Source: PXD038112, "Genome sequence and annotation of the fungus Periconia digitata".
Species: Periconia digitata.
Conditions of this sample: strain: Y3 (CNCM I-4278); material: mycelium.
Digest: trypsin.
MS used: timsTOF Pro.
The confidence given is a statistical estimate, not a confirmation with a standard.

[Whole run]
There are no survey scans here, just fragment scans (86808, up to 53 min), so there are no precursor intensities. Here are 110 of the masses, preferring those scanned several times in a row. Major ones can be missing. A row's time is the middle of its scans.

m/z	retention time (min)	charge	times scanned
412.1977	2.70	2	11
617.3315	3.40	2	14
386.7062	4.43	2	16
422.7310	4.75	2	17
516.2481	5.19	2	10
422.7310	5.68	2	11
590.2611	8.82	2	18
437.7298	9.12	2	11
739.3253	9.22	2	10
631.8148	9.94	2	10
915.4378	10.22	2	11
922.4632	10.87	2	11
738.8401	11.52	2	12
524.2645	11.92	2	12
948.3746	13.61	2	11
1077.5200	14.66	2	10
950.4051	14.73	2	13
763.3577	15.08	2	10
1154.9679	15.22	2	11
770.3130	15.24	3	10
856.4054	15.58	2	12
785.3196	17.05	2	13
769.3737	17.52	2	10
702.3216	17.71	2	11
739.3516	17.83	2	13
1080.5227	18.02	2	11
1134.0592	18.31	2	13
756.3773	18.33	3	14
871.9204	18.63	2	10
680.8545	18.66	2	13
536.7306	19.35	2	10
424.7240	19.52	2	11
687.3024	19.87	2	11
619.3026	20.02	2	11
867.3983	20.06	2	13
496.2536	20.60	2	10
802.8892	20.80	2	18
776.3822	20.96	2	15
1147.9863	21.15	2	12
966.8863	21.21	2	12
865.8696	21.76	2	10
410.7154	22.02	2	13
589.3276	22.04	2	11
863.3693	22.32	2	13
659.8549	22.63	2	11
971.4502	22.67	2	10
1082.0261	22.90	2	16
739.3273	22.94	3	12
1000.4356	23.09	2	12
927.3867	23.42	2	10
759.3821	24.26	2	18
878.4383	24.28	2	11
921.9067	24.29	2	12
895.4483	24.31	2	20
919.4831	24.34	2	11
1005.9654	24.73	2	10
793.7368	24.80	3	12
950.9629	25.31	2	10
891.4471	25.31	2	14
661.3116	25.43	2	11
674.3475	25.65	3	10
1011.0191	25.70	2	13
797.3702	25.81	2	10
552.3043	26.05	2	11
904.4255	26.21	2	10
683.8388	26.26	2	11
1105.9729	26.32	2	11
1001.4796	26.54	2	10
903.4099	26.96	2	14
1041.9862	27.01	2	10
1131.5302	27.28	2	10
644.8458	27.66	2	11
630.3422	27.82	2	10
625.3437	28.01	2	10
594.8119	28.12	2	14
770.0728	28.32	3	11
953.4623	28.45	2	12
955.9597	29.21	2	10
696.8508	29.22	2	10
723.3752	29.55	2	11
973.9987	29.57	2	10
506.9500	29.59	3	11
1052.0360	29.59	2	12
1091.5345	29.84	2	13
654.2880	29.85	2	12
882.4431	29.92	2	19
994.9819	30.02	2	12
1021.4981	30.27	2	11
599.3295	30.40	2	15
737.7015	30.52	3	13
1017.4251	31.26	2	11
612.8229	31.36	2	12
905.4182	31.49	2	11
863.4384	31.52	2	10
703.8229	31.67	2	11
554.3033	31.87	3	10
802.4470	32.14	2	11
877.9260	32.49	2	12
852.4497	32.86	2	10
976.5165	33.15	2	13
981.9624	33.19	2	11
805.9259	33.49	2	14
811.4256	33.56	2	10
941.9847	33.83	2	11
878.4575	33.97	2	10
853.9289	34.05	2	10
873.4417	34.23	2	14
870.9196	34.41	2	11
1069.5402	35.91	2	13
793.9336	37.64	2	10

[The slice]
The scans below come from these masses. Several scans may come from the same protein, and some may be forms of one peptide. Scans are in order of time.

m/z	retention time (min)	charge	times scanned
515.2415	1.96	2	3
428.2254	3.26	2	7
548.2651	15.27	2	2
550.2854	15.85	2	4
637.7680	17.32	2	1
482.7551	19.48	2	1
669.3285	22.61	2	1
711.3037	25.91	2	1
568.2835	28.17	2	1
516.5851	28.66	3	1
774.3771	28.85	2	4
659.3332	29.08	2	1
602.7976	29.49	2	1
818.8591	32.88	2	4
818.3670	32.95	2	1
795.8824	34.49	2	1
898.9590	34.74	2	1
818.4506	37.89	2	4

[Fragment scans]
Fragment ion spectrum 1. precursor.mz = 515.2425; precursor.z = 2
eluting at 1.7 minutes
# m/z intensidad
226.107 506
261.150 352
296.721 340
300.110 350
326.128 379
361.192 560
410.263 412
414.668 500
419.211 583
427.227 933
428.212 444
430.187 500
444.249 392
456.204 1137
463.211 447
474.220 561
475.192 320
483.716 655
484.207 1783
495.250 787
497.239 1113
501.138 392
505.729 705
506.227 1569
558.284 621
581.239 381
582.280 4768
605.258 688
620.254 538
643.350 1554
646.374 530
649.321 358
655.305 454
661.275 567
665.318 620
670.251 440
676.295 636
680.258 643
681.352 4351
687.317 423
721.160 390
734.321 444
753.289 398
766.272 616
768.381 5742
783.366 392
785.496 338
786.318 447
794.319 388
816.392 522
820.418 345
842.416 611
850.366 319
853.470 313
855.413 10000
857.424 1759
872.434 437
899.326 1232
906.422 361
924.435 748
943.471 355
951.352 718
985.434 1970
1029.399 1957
Proposed peptide: SSSSVSYAGGK 99%
Ions assigned: y3 at 261.150, y5 at 495.250, y6 at 582.280, y7 at 681.352, y8 at 768.381, y9 at 855.413, y9(2+) at 428.212, y9-18(2+) at 419.211, y10-18 at 924.435, y10-17(2+) at 463.211, b5-18 at 430.187, parent-18(2+) at 506.227

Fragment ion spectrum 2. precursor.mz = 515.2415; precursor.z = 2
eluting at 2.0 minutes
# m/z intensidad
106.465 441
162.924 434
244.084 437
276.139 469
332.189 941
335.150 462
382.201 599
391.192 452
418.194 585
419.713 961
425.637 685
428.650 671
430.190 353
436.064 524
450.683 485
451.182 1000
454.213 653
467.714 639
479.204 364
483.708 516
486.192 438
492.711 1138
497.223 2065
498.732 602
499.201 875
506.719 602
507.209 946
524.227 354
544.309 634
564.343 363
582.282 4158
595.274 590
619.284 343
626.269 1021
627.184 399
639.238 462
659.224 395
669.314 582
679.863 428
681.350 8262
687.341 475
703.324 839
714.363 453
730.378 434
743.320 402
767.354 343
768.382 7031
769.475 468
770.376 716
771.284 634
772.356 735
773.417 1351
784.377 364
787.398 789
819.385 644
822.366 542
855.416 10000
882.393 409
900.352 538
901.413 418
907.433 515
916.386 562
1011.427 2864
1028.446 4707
Same precursor as scan 1 and at about the same time. Shared peaks include that scan's y6, y7, y8 and y9.
Proposed peptide: SSSSVSYAGGK 99%
Ions assigned: y4 at 332.189, y6 at 582.282, y7 at 681.350, y8 at 768.382, y9 at 855.416, b5-18 at 430.190

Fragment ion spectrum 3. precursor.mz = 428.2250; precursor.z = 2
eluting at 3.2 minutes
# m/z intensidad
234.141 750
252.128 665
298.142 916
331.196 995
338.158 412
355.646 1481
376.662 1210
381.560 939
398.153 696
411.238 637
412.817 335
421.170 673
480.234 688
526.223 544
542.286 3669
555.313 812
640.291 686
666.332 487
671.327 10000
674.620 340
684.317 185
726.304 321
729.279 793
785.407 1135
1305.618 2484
Proposed peptide: AIENPPSK 90%
Ions assigned: y2 at 234.141, y3 at 331.196, y5 at 542.286, y6 at 671.327

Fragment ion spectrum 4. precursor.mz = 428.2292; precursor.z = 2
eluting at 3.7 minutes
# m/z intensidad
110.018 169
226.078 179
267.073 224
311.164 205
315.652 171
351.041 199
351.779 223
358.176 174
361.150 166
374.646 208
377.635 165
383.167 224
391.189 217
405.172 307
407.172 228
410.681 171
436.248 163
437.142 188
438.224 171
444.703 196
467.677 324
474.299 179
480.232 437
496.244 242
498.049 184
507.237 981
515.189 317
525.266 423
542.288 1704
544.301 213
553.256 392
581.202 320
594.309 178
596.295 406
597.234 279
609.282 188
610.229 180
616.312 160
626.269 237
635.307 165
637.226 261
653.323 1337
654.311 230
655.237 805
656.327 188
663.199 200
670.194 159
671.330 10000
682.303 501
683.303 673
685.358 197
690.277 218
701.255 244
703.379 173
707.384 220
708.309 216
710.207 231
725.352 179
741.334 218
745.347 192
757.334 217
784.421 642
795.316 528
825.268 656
Proposed peptide: AIENPPSK 90%
Ions assigned: y5 at 542.288, y6 at 671.330, y7 at 784.421, b5 at 525.266, y6-18 at 653.323, y6-17 at 654.311

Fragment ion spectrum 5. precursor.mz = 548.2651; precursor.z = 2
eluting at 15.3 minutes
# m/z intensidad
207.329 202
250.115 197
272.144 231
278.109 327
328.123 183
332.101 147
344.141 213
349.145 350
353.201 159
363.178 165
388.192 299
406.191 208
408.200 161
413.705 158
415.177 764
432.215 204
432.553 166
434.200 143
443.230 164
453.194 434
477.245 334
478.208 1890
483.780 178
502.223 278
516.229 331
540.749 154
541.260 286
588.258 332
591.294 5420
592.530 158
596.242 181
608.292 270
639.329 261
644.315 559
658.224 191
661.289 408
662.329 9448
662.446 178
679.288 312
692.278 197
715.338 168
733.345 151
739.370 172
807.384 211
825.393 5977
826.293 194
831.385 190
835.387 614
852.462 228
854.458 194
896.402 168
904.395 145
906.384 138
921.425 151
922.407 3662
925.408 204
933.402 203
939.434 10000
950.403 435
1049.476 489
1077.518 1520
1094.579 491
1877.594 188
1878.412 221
Proposed peptide: GVNYALDDTK 99%
Ions assigned: y4 at 478.208, y5 at 591.294, y6 at 662.329, y7 at 825.393, y8 at 939.434, b4 at 434.200, b7 at 733.345, y6-18 at 644.315, y7-18 at 807.384, y8-18 at 921.425, y8-17 at 922.407, b7-18 at 715.338, int. NY-28 at 250.115, int. NY at 278.109, int. LDD at 344.141, int. NYA at 349.145, int. ALDD at 415.177

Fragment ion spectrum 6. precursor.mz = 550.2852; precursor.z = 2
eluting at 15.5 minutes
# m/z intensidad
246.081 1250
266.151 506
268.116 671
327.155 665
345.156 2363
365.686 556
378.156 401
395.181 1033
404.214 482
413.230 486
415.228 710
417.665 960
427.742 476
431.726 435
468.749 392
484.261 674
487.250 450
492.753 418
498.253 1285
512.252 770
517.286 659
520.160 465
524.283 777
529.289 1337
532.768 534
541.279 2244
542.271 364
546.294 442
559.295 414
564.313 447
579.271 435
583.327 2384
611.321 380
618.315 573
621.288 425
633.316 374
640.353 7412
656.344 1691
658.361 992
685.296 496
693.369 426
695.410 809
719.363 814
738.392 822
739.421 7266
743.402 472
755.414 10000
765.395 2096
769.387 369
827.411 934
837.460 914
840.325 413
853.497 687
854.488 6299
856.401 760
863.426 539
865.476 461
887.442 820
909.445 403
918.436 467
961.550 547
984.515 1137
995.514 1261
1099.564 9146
Proposed peptide: NMVVQFHKP 98%
Ions assigned: y5 at 656.344, y6 at 755.414, y7 at 854.488, y7(2+) at 427.742, b3 at 345.156, b6 at 719.363, b7 at 856.401, b8 at 984.515, b8(2+) at 492.753, y6-17 at 738.392, y7-17 at 837.460, b3-18 at 327.155, parent-18(2+) at 541.279, parent at 1099.564

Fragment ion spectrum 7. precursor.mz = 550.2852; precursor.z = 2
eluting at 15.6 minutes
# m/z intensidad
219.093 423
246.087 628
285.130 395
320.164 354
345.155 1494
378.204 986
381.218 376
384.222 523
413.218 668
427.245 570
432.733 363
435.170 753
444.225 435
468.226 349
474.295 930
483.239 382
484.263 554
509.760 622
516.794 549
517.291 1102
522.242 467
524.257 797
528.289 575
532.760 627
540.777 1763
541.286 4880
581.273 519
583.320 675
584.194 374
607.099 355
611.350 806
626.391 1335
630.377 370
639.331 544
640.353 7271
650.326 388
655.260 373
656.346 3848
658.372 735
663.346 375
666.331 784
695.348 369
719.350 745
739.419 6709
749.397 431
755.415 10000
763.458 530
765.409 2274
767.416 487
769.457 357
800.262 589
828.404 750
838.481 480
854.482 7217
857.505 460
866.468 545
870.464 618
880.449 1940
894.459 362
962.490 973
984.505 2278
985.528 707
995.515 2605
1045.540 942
The same precursor as scan 6 and at about the same time. Recurring here: scan 6's b3, b6, b8, y5, y6 and y7.
Proposed peptide: NMVVQFHKP 99%
Ions assigned: y3 at 381.218, y4 at 528.289, y5 at 656.346, y6 at 755.415, y7 at 854.482, y8 at 985.528, b2 at 246.087, b3 at 345.155, b4 at 444.225, b6 at 719.350, b8 at 984.505, y5-17(2+) at 320.164, parent-18(2+) at 541.286, int. FH at 285.130

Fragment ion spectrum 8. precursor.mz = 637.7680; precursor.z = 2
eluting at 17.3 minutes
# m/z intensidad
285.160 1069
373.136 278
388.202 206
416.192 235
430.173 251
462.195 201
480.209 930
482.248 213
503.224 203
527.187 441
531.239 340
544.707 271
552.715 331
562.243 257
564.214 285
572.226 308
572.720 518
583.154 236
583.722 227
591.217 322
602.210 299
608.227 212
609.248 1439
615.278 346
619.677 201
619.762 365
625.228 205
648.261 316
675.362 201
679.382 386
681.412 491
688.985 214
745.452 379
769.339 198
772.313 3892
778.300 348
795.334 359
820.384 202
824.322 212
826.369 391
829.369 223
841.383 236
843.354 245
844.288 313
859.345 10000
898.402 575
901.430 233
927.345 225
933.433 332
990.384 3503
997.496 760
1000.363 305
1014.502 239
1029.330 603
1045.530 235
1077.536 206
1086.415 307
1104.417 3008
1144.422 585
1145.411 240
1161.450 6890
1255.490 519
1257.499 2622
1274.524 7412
Proposed peptide: IGNMSYEMSDK 99%
Ions assigned: y4 at 480.209, y5 at 609.248, y6 at 772.313, y7 at 859.345, y7(2+) at 430.173, y8 at 990.384, y9 at 1104.417, y9(2+) at 552.715, y10 at 1161.450, b3 at 285.160, b4 at 416.192, b5 at 503.224, b7 at 795.334, y4-18 at 462.195, y9-18 at 1086.415, y10-17 at 1144.422, y10-18(2+) at 572.226, y10-17(2+) at 572.720, b7-17 at 778.300, parent at 1274.524

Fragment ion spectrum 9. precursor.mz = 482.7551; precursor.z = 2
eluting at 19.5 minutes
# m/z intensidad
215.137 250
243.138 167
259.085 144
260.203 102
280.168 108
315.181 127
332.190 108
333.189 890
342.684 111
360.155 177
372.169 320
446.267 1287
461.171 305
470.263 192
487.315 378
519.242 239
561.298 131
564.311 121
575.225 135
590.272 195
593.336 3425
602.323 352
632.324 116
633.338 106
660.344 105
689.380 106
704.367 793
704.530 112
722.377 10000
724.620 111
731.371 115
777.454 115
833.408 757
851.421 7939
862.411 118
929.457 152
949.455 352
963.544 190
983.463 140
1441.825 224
Proposed peptide: IEEFIASR 99%
Ions assigned: y3 at 333.189, y4 at 446.267, y5 at 593.336, y6 at 722.377, y7 at 851.421, b4 at 519.242, b5 at 632.324, y6-18 at 704.367, y7-18 at 833.408, a2 at 215.137

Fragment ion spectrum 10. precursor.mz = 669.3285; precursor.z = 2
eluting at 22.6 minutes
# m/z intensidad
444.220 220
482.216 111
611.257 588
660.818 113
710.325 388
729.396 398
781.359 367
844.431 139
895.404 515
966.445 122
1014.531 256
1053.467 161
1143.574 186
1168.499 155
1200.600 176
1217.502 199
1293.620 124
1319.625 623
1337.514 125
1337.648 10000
Proposed peptide: HGEGIDWVPTAR 90%
Ions assigned: y6 at 729.396, y7 at 844.431, y9 at 1014.531, y10 at 1143.574, y11 at 1200.600, parent-17(2+) at 660.818, parent at 1337.648

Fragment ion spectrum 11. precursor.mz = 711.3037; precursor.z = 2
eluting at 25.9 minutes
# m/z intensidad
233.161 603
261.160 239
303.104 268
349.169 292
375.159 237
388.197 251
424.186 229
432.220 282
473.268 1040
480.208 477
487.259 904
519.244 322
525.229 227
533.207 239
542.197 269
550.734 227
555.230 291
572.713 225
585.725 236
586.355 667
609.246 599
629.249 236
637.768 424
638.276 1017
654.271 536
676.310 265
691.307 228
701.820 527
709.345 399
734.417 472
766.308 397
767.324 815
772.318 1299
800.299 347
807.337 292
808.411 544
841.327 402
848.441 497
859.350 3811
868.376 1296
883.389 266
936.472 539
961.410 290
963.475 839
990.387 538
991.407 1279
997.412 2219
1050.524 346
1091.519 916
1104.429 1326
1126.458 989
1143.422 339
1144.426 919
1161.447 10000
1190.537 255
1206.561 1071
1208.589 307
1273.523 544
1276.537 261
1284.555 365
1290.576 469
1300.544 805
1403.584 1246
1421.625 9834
Relative to scan 8, this peptide measures about 147.07 Da heavier. Shared peaks include scan 8's y4, y5, y6, y7, y8, y9 and y10. Shifted by that mass: that scan's b3 to 432.220 (b4 here).
Proposed peptide: FIGNMSYEMSDK 99%
Ions assigned: y3 at 349.169, y4 at 480.208, y5 at 609.246, y6 at 772.318, y7 at 859.350, y8 at 990.387, y9 at 1104.429, y10 at 1161.447, y11(2+) at 637.768, b2 at 261.160, b4 at 432.220, y7-18 at 841.327, y10-18 at 1143.422, y10-17 at 1144.426, y10-17(2+) at 572.713, y11-17(2+) at 629.249, a2 at 233.161

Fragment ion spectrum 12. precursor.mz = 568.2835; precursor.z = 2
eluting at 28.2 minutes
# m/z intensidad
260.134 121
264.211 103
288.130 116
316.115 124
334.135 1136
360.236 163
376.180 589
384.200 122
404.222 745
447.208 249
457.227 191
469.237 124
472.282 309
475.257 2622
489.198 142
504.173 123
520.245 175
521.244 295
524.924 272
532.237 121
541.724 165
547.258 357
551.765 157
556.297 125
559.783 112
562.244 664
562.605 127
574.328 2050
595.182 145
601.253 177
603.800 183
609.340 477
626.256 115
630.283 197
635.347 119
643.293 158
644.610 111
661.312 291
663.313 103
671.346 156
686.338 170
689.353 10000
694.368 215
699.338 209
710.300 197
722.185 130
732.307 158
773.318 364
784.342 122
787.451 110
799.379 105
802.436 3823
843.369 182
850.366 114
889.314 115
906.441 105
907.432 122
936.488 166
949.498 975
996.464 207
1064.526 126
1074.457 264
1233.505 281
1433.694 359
Proposed peptide: ADFIDVASAAR 99%
Ions assigned: y4 at 404.222, y5 at 475.257, y6 at 574.328, y7 at 689.353, y8 at 802.436, y9 at 949.498, y10 at 1064.526, b3 at 334.135, b5 at 562.244, b6 at 661.312, y7-18 at 671.346, b6-18 at 643.293, int. DFI at 376.180

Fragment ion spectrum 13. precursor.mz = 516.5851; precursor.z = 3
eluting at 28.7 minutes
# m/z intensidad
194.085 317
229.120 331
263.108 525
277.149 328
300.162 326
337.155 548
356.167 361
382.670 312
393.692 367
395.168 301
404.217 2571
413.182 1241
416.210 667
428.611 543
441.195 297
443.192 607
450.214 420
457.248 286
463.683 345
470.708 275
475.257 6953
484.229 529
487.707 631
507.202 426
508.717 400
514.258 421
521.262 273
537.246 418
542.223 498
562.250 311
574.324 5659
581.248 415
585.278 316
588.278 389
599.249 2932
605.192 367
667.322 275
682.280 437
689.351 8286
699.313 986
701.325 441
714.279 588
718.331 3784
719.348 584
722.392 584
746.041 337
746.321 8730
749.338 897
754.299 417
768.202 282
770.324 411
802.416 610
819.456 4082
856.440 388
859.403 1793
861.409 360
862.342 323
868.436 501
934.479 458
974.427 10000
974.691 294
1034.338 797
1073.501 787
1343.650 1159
Compared with scan 12, the neutral mass is about 412.18 Da heavier. Shared peaks include scan 12's y4, y5, y6 and y7. Moved by the same mass: scan 12's b3 to 746.321 (b7 here), b5 to 974.427 (b9 here), b6 to 1073.501 (b10 here).
Proposed peptide: GFAHADFIDVASAAR 99%
Ions assigned: y4 at 404.217, y5 at 475.257, y6 at 574.324, y7 at 689.351, y13 at 1343.650, b4 at 413.182, b5 at 484.229, b6 at 599.249, b7 at 746.321, b8 at 859.403, b9 at 974.427, b10 at 1073.501, b10(2+) at 537.246, y3-17 at 300.162, y5-18 at 457.248, b6-18 at 581.248, int. FAH at 356.167

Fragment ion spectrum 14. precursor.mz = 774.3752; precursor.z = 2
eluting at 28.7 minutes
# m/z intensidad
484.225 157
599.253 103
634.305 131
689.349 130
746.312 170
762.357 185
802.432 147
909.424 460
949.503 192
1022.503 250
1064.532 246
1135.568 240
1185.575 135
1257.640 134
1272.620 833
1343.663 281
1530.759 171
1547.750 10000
Same neutral mass as scan 13, in a different charge state and at about the same time. Recurring here: that scan's b5, b6, b7, y7 and y13.
Proposed peptide: GFAHADFIDVASAAR 99%
Ions assigned: y7 at 689.349, y8 at 802.432, y9 at 949.503, y10 at 1064.532, y11 at 1135.568, y12 at 1272.620, y13 at 1343.663, b5 at 484.225, b6 at 599.253, b7 at 746.312, parent at 1547.750
Looks chimeric with: AYQYLFQAADTEK (2+), giving y7 at 762.357, y8 at 909.424, y9 at 1022.503, y10 at 1185.575

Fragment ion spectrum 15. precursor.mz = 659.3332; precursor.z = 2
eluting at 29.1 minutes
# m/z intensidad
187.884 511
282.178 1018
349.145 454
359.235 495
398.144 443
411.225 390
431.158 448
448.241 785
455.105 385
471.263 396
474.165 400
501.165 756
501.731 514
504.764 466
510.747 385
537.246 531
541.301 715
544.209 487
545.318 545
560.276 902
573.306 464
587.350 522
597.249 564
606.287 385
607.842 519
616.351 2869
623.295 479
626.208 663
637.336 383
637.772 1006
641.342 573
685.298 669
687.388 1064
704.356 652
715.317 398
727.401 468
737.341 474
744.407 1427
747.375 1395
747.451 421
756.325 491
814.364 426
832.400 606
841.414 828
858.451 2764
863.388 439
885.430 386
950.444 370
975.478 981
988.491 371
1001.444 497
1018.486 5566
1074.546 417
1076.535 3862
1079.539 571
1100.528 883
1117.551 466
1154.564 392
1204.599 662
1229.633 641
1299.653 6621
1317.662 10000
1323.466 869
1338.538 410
Proposed peptide: LSVC(cam)NGAAWLAR 99%
Ions assigned: y3 at 359.235, y4 at 545.318, y5 at 616.351, y6 at 687.388, y7 at 744.407, y8 at 858.451, y9 at 1018.486, y10 at 1117.551, y11 at 1204.599, y8-17 at 841.414, y9-17 at 1001.444, y10-17 at 1100.528, b3-18 at 282.178, b7-17 at 685.298, b8-17 at 756.325, parent at 1317.662

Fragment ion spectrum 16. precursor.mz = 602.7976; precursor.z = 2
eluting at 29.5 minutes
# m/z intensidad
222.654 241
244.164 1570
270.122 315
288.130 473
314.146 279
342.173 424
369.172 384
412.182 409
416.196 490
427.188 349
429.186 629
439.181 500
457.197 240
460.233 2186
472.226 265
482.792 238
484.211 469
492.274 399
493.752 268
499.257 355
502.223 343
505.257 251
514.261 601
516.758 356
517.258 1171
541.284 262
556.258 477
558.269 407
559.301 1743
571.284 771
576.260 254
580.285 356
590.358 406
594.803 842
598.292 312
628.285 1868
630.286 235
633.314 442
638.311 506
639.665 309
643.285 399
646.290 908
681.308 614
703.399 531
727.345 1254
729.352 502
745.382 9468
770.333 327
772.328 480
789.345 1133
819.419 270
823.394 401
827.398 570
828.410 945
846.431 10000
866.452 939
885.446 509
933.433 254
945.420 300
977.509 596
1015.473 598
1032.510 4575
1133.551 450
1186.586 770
Proposed peptide: ATWTWVTDPK 99%
Ions assigned: y2 at 244.164, y4 at 460.233, y5 at 559.301, y6 at 745.382, y7 at 846.431, y8 at 1032.510, y8(2+) at 516.758, y9 at 1133.551, b5 at 646.290, y5-18 at 541.284, y8-17 at 1015.473, y9-18(2+) at 558.269, b5-18 at 628.285, b6-18 at 727.345, b7-18 at 828.410, int. TW-18 at 270.122, int. TW at 288.130, int. WVTD at 502.223

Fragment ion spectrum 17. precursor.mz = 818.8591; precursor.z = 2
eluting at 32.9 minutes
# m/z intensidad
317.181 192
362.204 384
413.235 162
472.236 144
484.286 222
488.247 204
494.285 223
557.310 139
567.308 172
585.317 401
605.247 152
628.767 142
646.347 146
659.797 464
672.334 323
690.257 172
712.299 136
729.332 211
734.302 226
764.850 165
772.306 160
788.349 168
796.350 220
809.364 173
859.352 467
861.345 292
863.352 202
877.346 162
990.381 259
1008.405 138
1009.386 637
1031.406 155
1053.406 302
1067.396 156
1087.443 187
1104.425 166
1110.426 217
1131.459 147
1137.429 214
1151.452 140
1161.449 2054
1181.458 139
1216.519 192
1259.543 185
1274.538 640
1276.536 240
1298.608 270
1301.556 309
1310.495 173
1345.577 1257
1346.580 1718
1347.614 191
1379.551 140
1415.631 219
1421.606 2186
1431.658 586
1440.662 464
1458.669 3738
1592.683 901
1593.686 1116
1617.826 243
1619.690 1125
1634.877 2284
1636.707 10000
Proposed peptide: TLFIGNMSYEMSDK selected as M+1 90%
Ions assigned: y6 at 772.306, y7 at 859.352, y8 at 990.381, y9 at 1104.425, y10 at 1161.449, y11 at 1274.538, y12 at 1421.606, b3 at 362.204, b6 at 646.347, y11-18(2+) at 628.767, parent-18(2+) at 809.364

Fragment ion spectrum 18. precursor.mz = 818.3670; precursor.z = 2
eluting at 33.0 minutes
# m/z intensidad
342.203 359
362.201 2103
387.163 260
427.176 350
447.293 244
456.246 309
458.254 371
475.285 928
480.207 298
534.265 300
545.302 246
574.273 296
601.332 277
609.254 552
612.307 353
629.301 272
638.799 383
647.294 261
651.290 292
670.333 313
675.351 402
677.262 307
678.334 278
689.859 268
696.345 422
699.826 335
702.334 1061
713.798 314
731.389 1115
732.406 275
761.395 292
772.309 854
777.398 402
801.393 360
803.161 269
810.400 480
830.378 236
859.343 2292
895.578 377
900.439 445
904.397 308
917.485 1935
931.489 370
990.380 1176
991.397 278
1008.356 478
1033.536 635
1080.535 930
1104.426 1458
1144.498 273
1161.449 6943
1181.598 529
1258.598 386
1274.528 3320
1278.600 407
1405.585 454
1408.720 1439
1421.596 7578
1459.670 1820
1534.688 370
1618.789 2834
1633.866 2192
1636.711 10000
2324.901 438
Against scan 11, this peptide measures about 214.13 Da heavier. Recurring here: scan 11's y4, y5, y6, y7, y8, y9 and y10. Shifted by that mass: that scan's b2 to 475.285 (b4 here).
Proposed peptide: TLFIGNMSYEMSDK 99%
Ions assigned: y4 at 480.207, y5 at 609.254, y6 at 772.309, y7 at 859.343, y8 at 990.380, y9 at 1104.426, y10 at 1161.449, y11 at 1274.528, y12 at 1421.596, y13 at 1534.688, b3 at 362.201, b4 at 475.285, b7 at 777.398, a4 at 447.293

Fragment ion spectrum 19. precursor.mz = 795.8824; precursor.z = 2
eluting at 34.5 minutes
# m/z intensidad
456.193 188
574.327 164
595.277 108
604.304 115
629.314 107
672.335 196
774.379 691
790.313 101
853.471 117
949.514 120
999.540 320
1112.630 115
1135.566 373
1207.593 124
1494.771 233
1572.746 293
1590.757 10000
Proposed peptide: (carb)-GFAHADFIDVASAAR 35%
Ions assigned: y6 at 574.327, y11 at 1135.566, y13(2+) at 672.335, b4 at 456.193, parent at 1590.757

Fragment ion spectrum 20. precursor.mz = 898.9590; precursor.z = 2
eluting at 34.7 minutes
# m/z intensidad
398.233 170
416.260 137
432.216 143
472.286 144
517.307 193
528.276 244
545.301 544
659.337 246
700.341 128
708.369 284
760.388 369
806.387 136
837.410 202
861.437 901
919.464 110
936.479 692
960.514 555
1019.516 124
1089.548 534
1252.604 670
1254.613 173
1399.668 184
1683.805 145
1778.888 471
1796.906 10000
Proposed peptide: IGNLFYEVTTDQIQR 99%
Ions assigned: y3 at 416.260, y5 at 659.337, y6 at 760.388, y7 at 861.437, y8 at 960.514, y9 at 1089.548, y10 at 1252.604, y11 at 1399.668, y11(2+) at 700.341, y14 at 1683.805, b4 at 398.233, b5 at 545.301, b6 at 708.369, b7 at 837.410, b8 at 936.479, b5-17 at 528.276, b8-17 at 919.464, b9-18 at 1019.516, a5 at 517.307, parent at 1796.906

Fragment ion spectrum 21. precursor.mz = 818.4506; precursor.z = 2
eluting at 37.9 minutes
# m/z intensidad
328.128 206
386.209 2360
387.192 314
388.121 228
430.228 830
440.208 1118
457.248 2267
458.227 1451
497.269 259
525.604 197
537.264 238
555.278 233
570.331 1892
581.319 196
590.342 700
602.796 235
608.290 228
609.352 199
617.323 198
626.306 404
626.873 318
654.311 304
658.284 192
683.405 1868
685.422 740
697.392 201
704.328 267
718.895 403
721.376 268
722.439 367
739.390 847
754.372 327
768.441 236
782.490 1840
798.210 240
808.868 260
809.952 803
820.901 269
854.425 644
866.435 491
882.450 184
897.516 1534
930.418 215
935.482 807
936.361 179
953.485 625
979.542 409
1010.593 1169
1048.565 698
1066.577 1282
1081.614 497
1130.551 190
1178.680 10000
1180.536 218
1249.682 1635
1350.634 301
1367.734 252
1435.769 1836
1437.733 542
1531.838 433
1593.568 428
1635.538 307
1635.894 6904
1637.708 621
Proposed peptide: SLADAPALDVLIAPGGR 99%
Ions assigned: y4 at 386.209, y5 at 457.248, y6 at 570.331, y7 at 683.405, y8 at 782.490, y9 at 897.516, y10 at 1010.593, y11 at 1081.614, y12 at 1178.680, y15 at 1435.769, b4 at 387.192, b5 at 458.227, b6 at 555.278, b7 at 626.306, b8 at 739.390, b9 at 854.425, b10 at 953.485, b11 at 1066.577, y16-17 at 1531.838, b5-18 at 440.208, b6-18 at 537.264, b7-18 at 608.290, b8-18 at 721.376, b10-18 at 935.482, b11-18 at 1048.565, a5 at 430.228, parent-17(2+) at 809.952, parent at 1635.894, int. PALDVL at 609.352

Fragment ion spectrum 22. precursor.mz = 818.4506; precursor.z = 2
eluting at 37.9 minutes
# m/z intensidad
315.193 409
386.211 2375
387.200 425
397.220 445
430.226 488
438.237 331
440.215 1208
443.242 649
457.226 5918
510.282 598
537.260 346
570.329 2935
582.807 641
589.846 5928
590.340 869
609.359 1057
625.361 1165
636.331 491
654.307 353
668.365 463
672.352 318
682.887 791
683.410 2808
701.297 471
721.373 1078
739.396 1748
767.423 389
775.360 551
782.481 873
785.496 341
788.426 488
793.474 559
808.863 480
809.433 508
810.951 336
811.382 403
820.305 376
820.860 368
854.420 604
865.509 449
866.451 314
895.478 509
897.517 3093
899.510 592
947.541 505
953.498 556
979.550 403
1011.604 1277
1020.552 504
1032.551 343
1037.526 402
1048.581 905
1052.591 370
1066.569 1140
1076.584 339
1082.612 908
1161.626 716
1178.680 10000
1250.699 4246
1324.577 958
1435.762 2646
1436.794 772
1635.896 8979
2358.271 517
The same precursor as scan 21 and at about the same time. Shared peaks include that scan's b11, y4, y6, y7, y8, y9, y12 and y15.
Proposed peptide: SLADAPALDVLIAPGGR 99%
Ions assigned: y4 at 386.211, y6 at 570.329, y7 at 683.410, y8 at 782.481, y9 at 897.517, y12 at 1178.680, y12(2+) at 589.846, y13(2+) at 625.361, y14(2+) at 682.887, y15 at 1435.762, b8 at 739.396, b9 at 854.420, b10 at 953.498, b11 at 1066.569, b13 at 1250.699, b5-18 at 440.215, b6-18 at 537.260, b8-18 at 721.373, b11-18 at 1048.581, b12-18 at 1161.626, parent-18(2+) at 809.433, parent at 1635.896, int. PALDVL at 609.359

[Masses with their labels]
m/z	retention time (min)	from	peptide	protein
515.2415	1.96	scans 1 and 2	SSSSVSYAGGK	RRM domain-containing protein (A0A9W4U3T0)
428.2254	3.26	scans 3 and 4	AIENPPSK	RRM domain-containing protein (A0A9W4U3T0)
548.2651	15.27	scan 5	GVNYALDDTK	DJ-1/PfpI domain-containing protein (A0A9W4ULL3)
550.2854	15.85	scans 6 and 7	NMVVQFHKP	RRM domain-containing protein (A0A9W4U3T0)
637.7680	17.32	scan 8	IGNMSYEMSDK	RRM domain-containing protein (A0A9W4U3T0)
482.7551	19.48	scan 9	IEEFIASR	DJ-1/PfpI domain-containing protein (A0A9W4ULL3)
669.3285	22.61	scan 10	HGEGIDWVPTAR	DJ-1/PfpI domain-containing protein (A0A9W4ULL3)
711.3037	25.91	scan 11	FIGNMSYEMSDK	RRM domain-containing protein (A0A9W4U3T0)
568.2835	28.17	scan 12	ADFIDVASAAR	RRM domain-containing protein (A0A9W4U3T0)
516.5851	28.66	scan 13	GFAHADFIDVASAAR	RRM domain-containing protein (A0A9W4U3T0)
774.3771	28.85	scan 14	GFAHADFIDVASAAR	RRM domain-containing protein (A0A9W4U3T0)
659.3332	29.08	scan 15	LSVC(cam)NGAAWLAR	DJ-1/PfpI domain-containing protein (A0A9W4ULL3)
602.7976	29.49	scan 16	ATWTWVTDPK	DJ-1/PfpI domain-containing protein (A0A9W4ULL3)
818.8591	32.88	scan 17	TLFIGNMSYEMSDK selected as M+1	RRM domain-containing protein (A0A9W4U3T0)
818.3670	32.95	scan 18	TLFIGNMSYEMSDK	RRM domain-containing protein (A0A9W4U3T0)
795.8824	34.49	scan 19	(carb)-GFAHADFIDVASAAR (only a guess)	RRM domain-containing protein (A0A9W4U3T0), if the peptide is right
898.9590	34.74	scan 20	IGNLFYEVTTDQIQR	RRM domain-containing protein (A0A9W4U3T0)
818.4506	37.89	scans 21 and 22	SLADAPALDVLIAPGGR	DJ-1/PfpI domain-containing protein (A0A9W4ULL3)

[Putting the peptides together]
- Scans 1, 2, 3, 4, 6, 7, 8, 11, 12, 13, 14, 17, 18 and 20: 9 peptides of RRM domain-containing protein (PDIGIT_LOCUS1746, A0A9W4U3T0). These scans cover residues 181-195, 246-254, 256-288 and 316-330 of its 367 residues. Scan 19 may belong here too.
- Scans 5, 9, 10, 15, 16, 21 and 22: 6 peptides of DJ-1/PfpI domain-containing protein (PDIGIT_LOCUS10008, A0A9W4ULL3). These scans cover residues 150-176, 180-187, 195-206 and 220-241 of its 326 residues.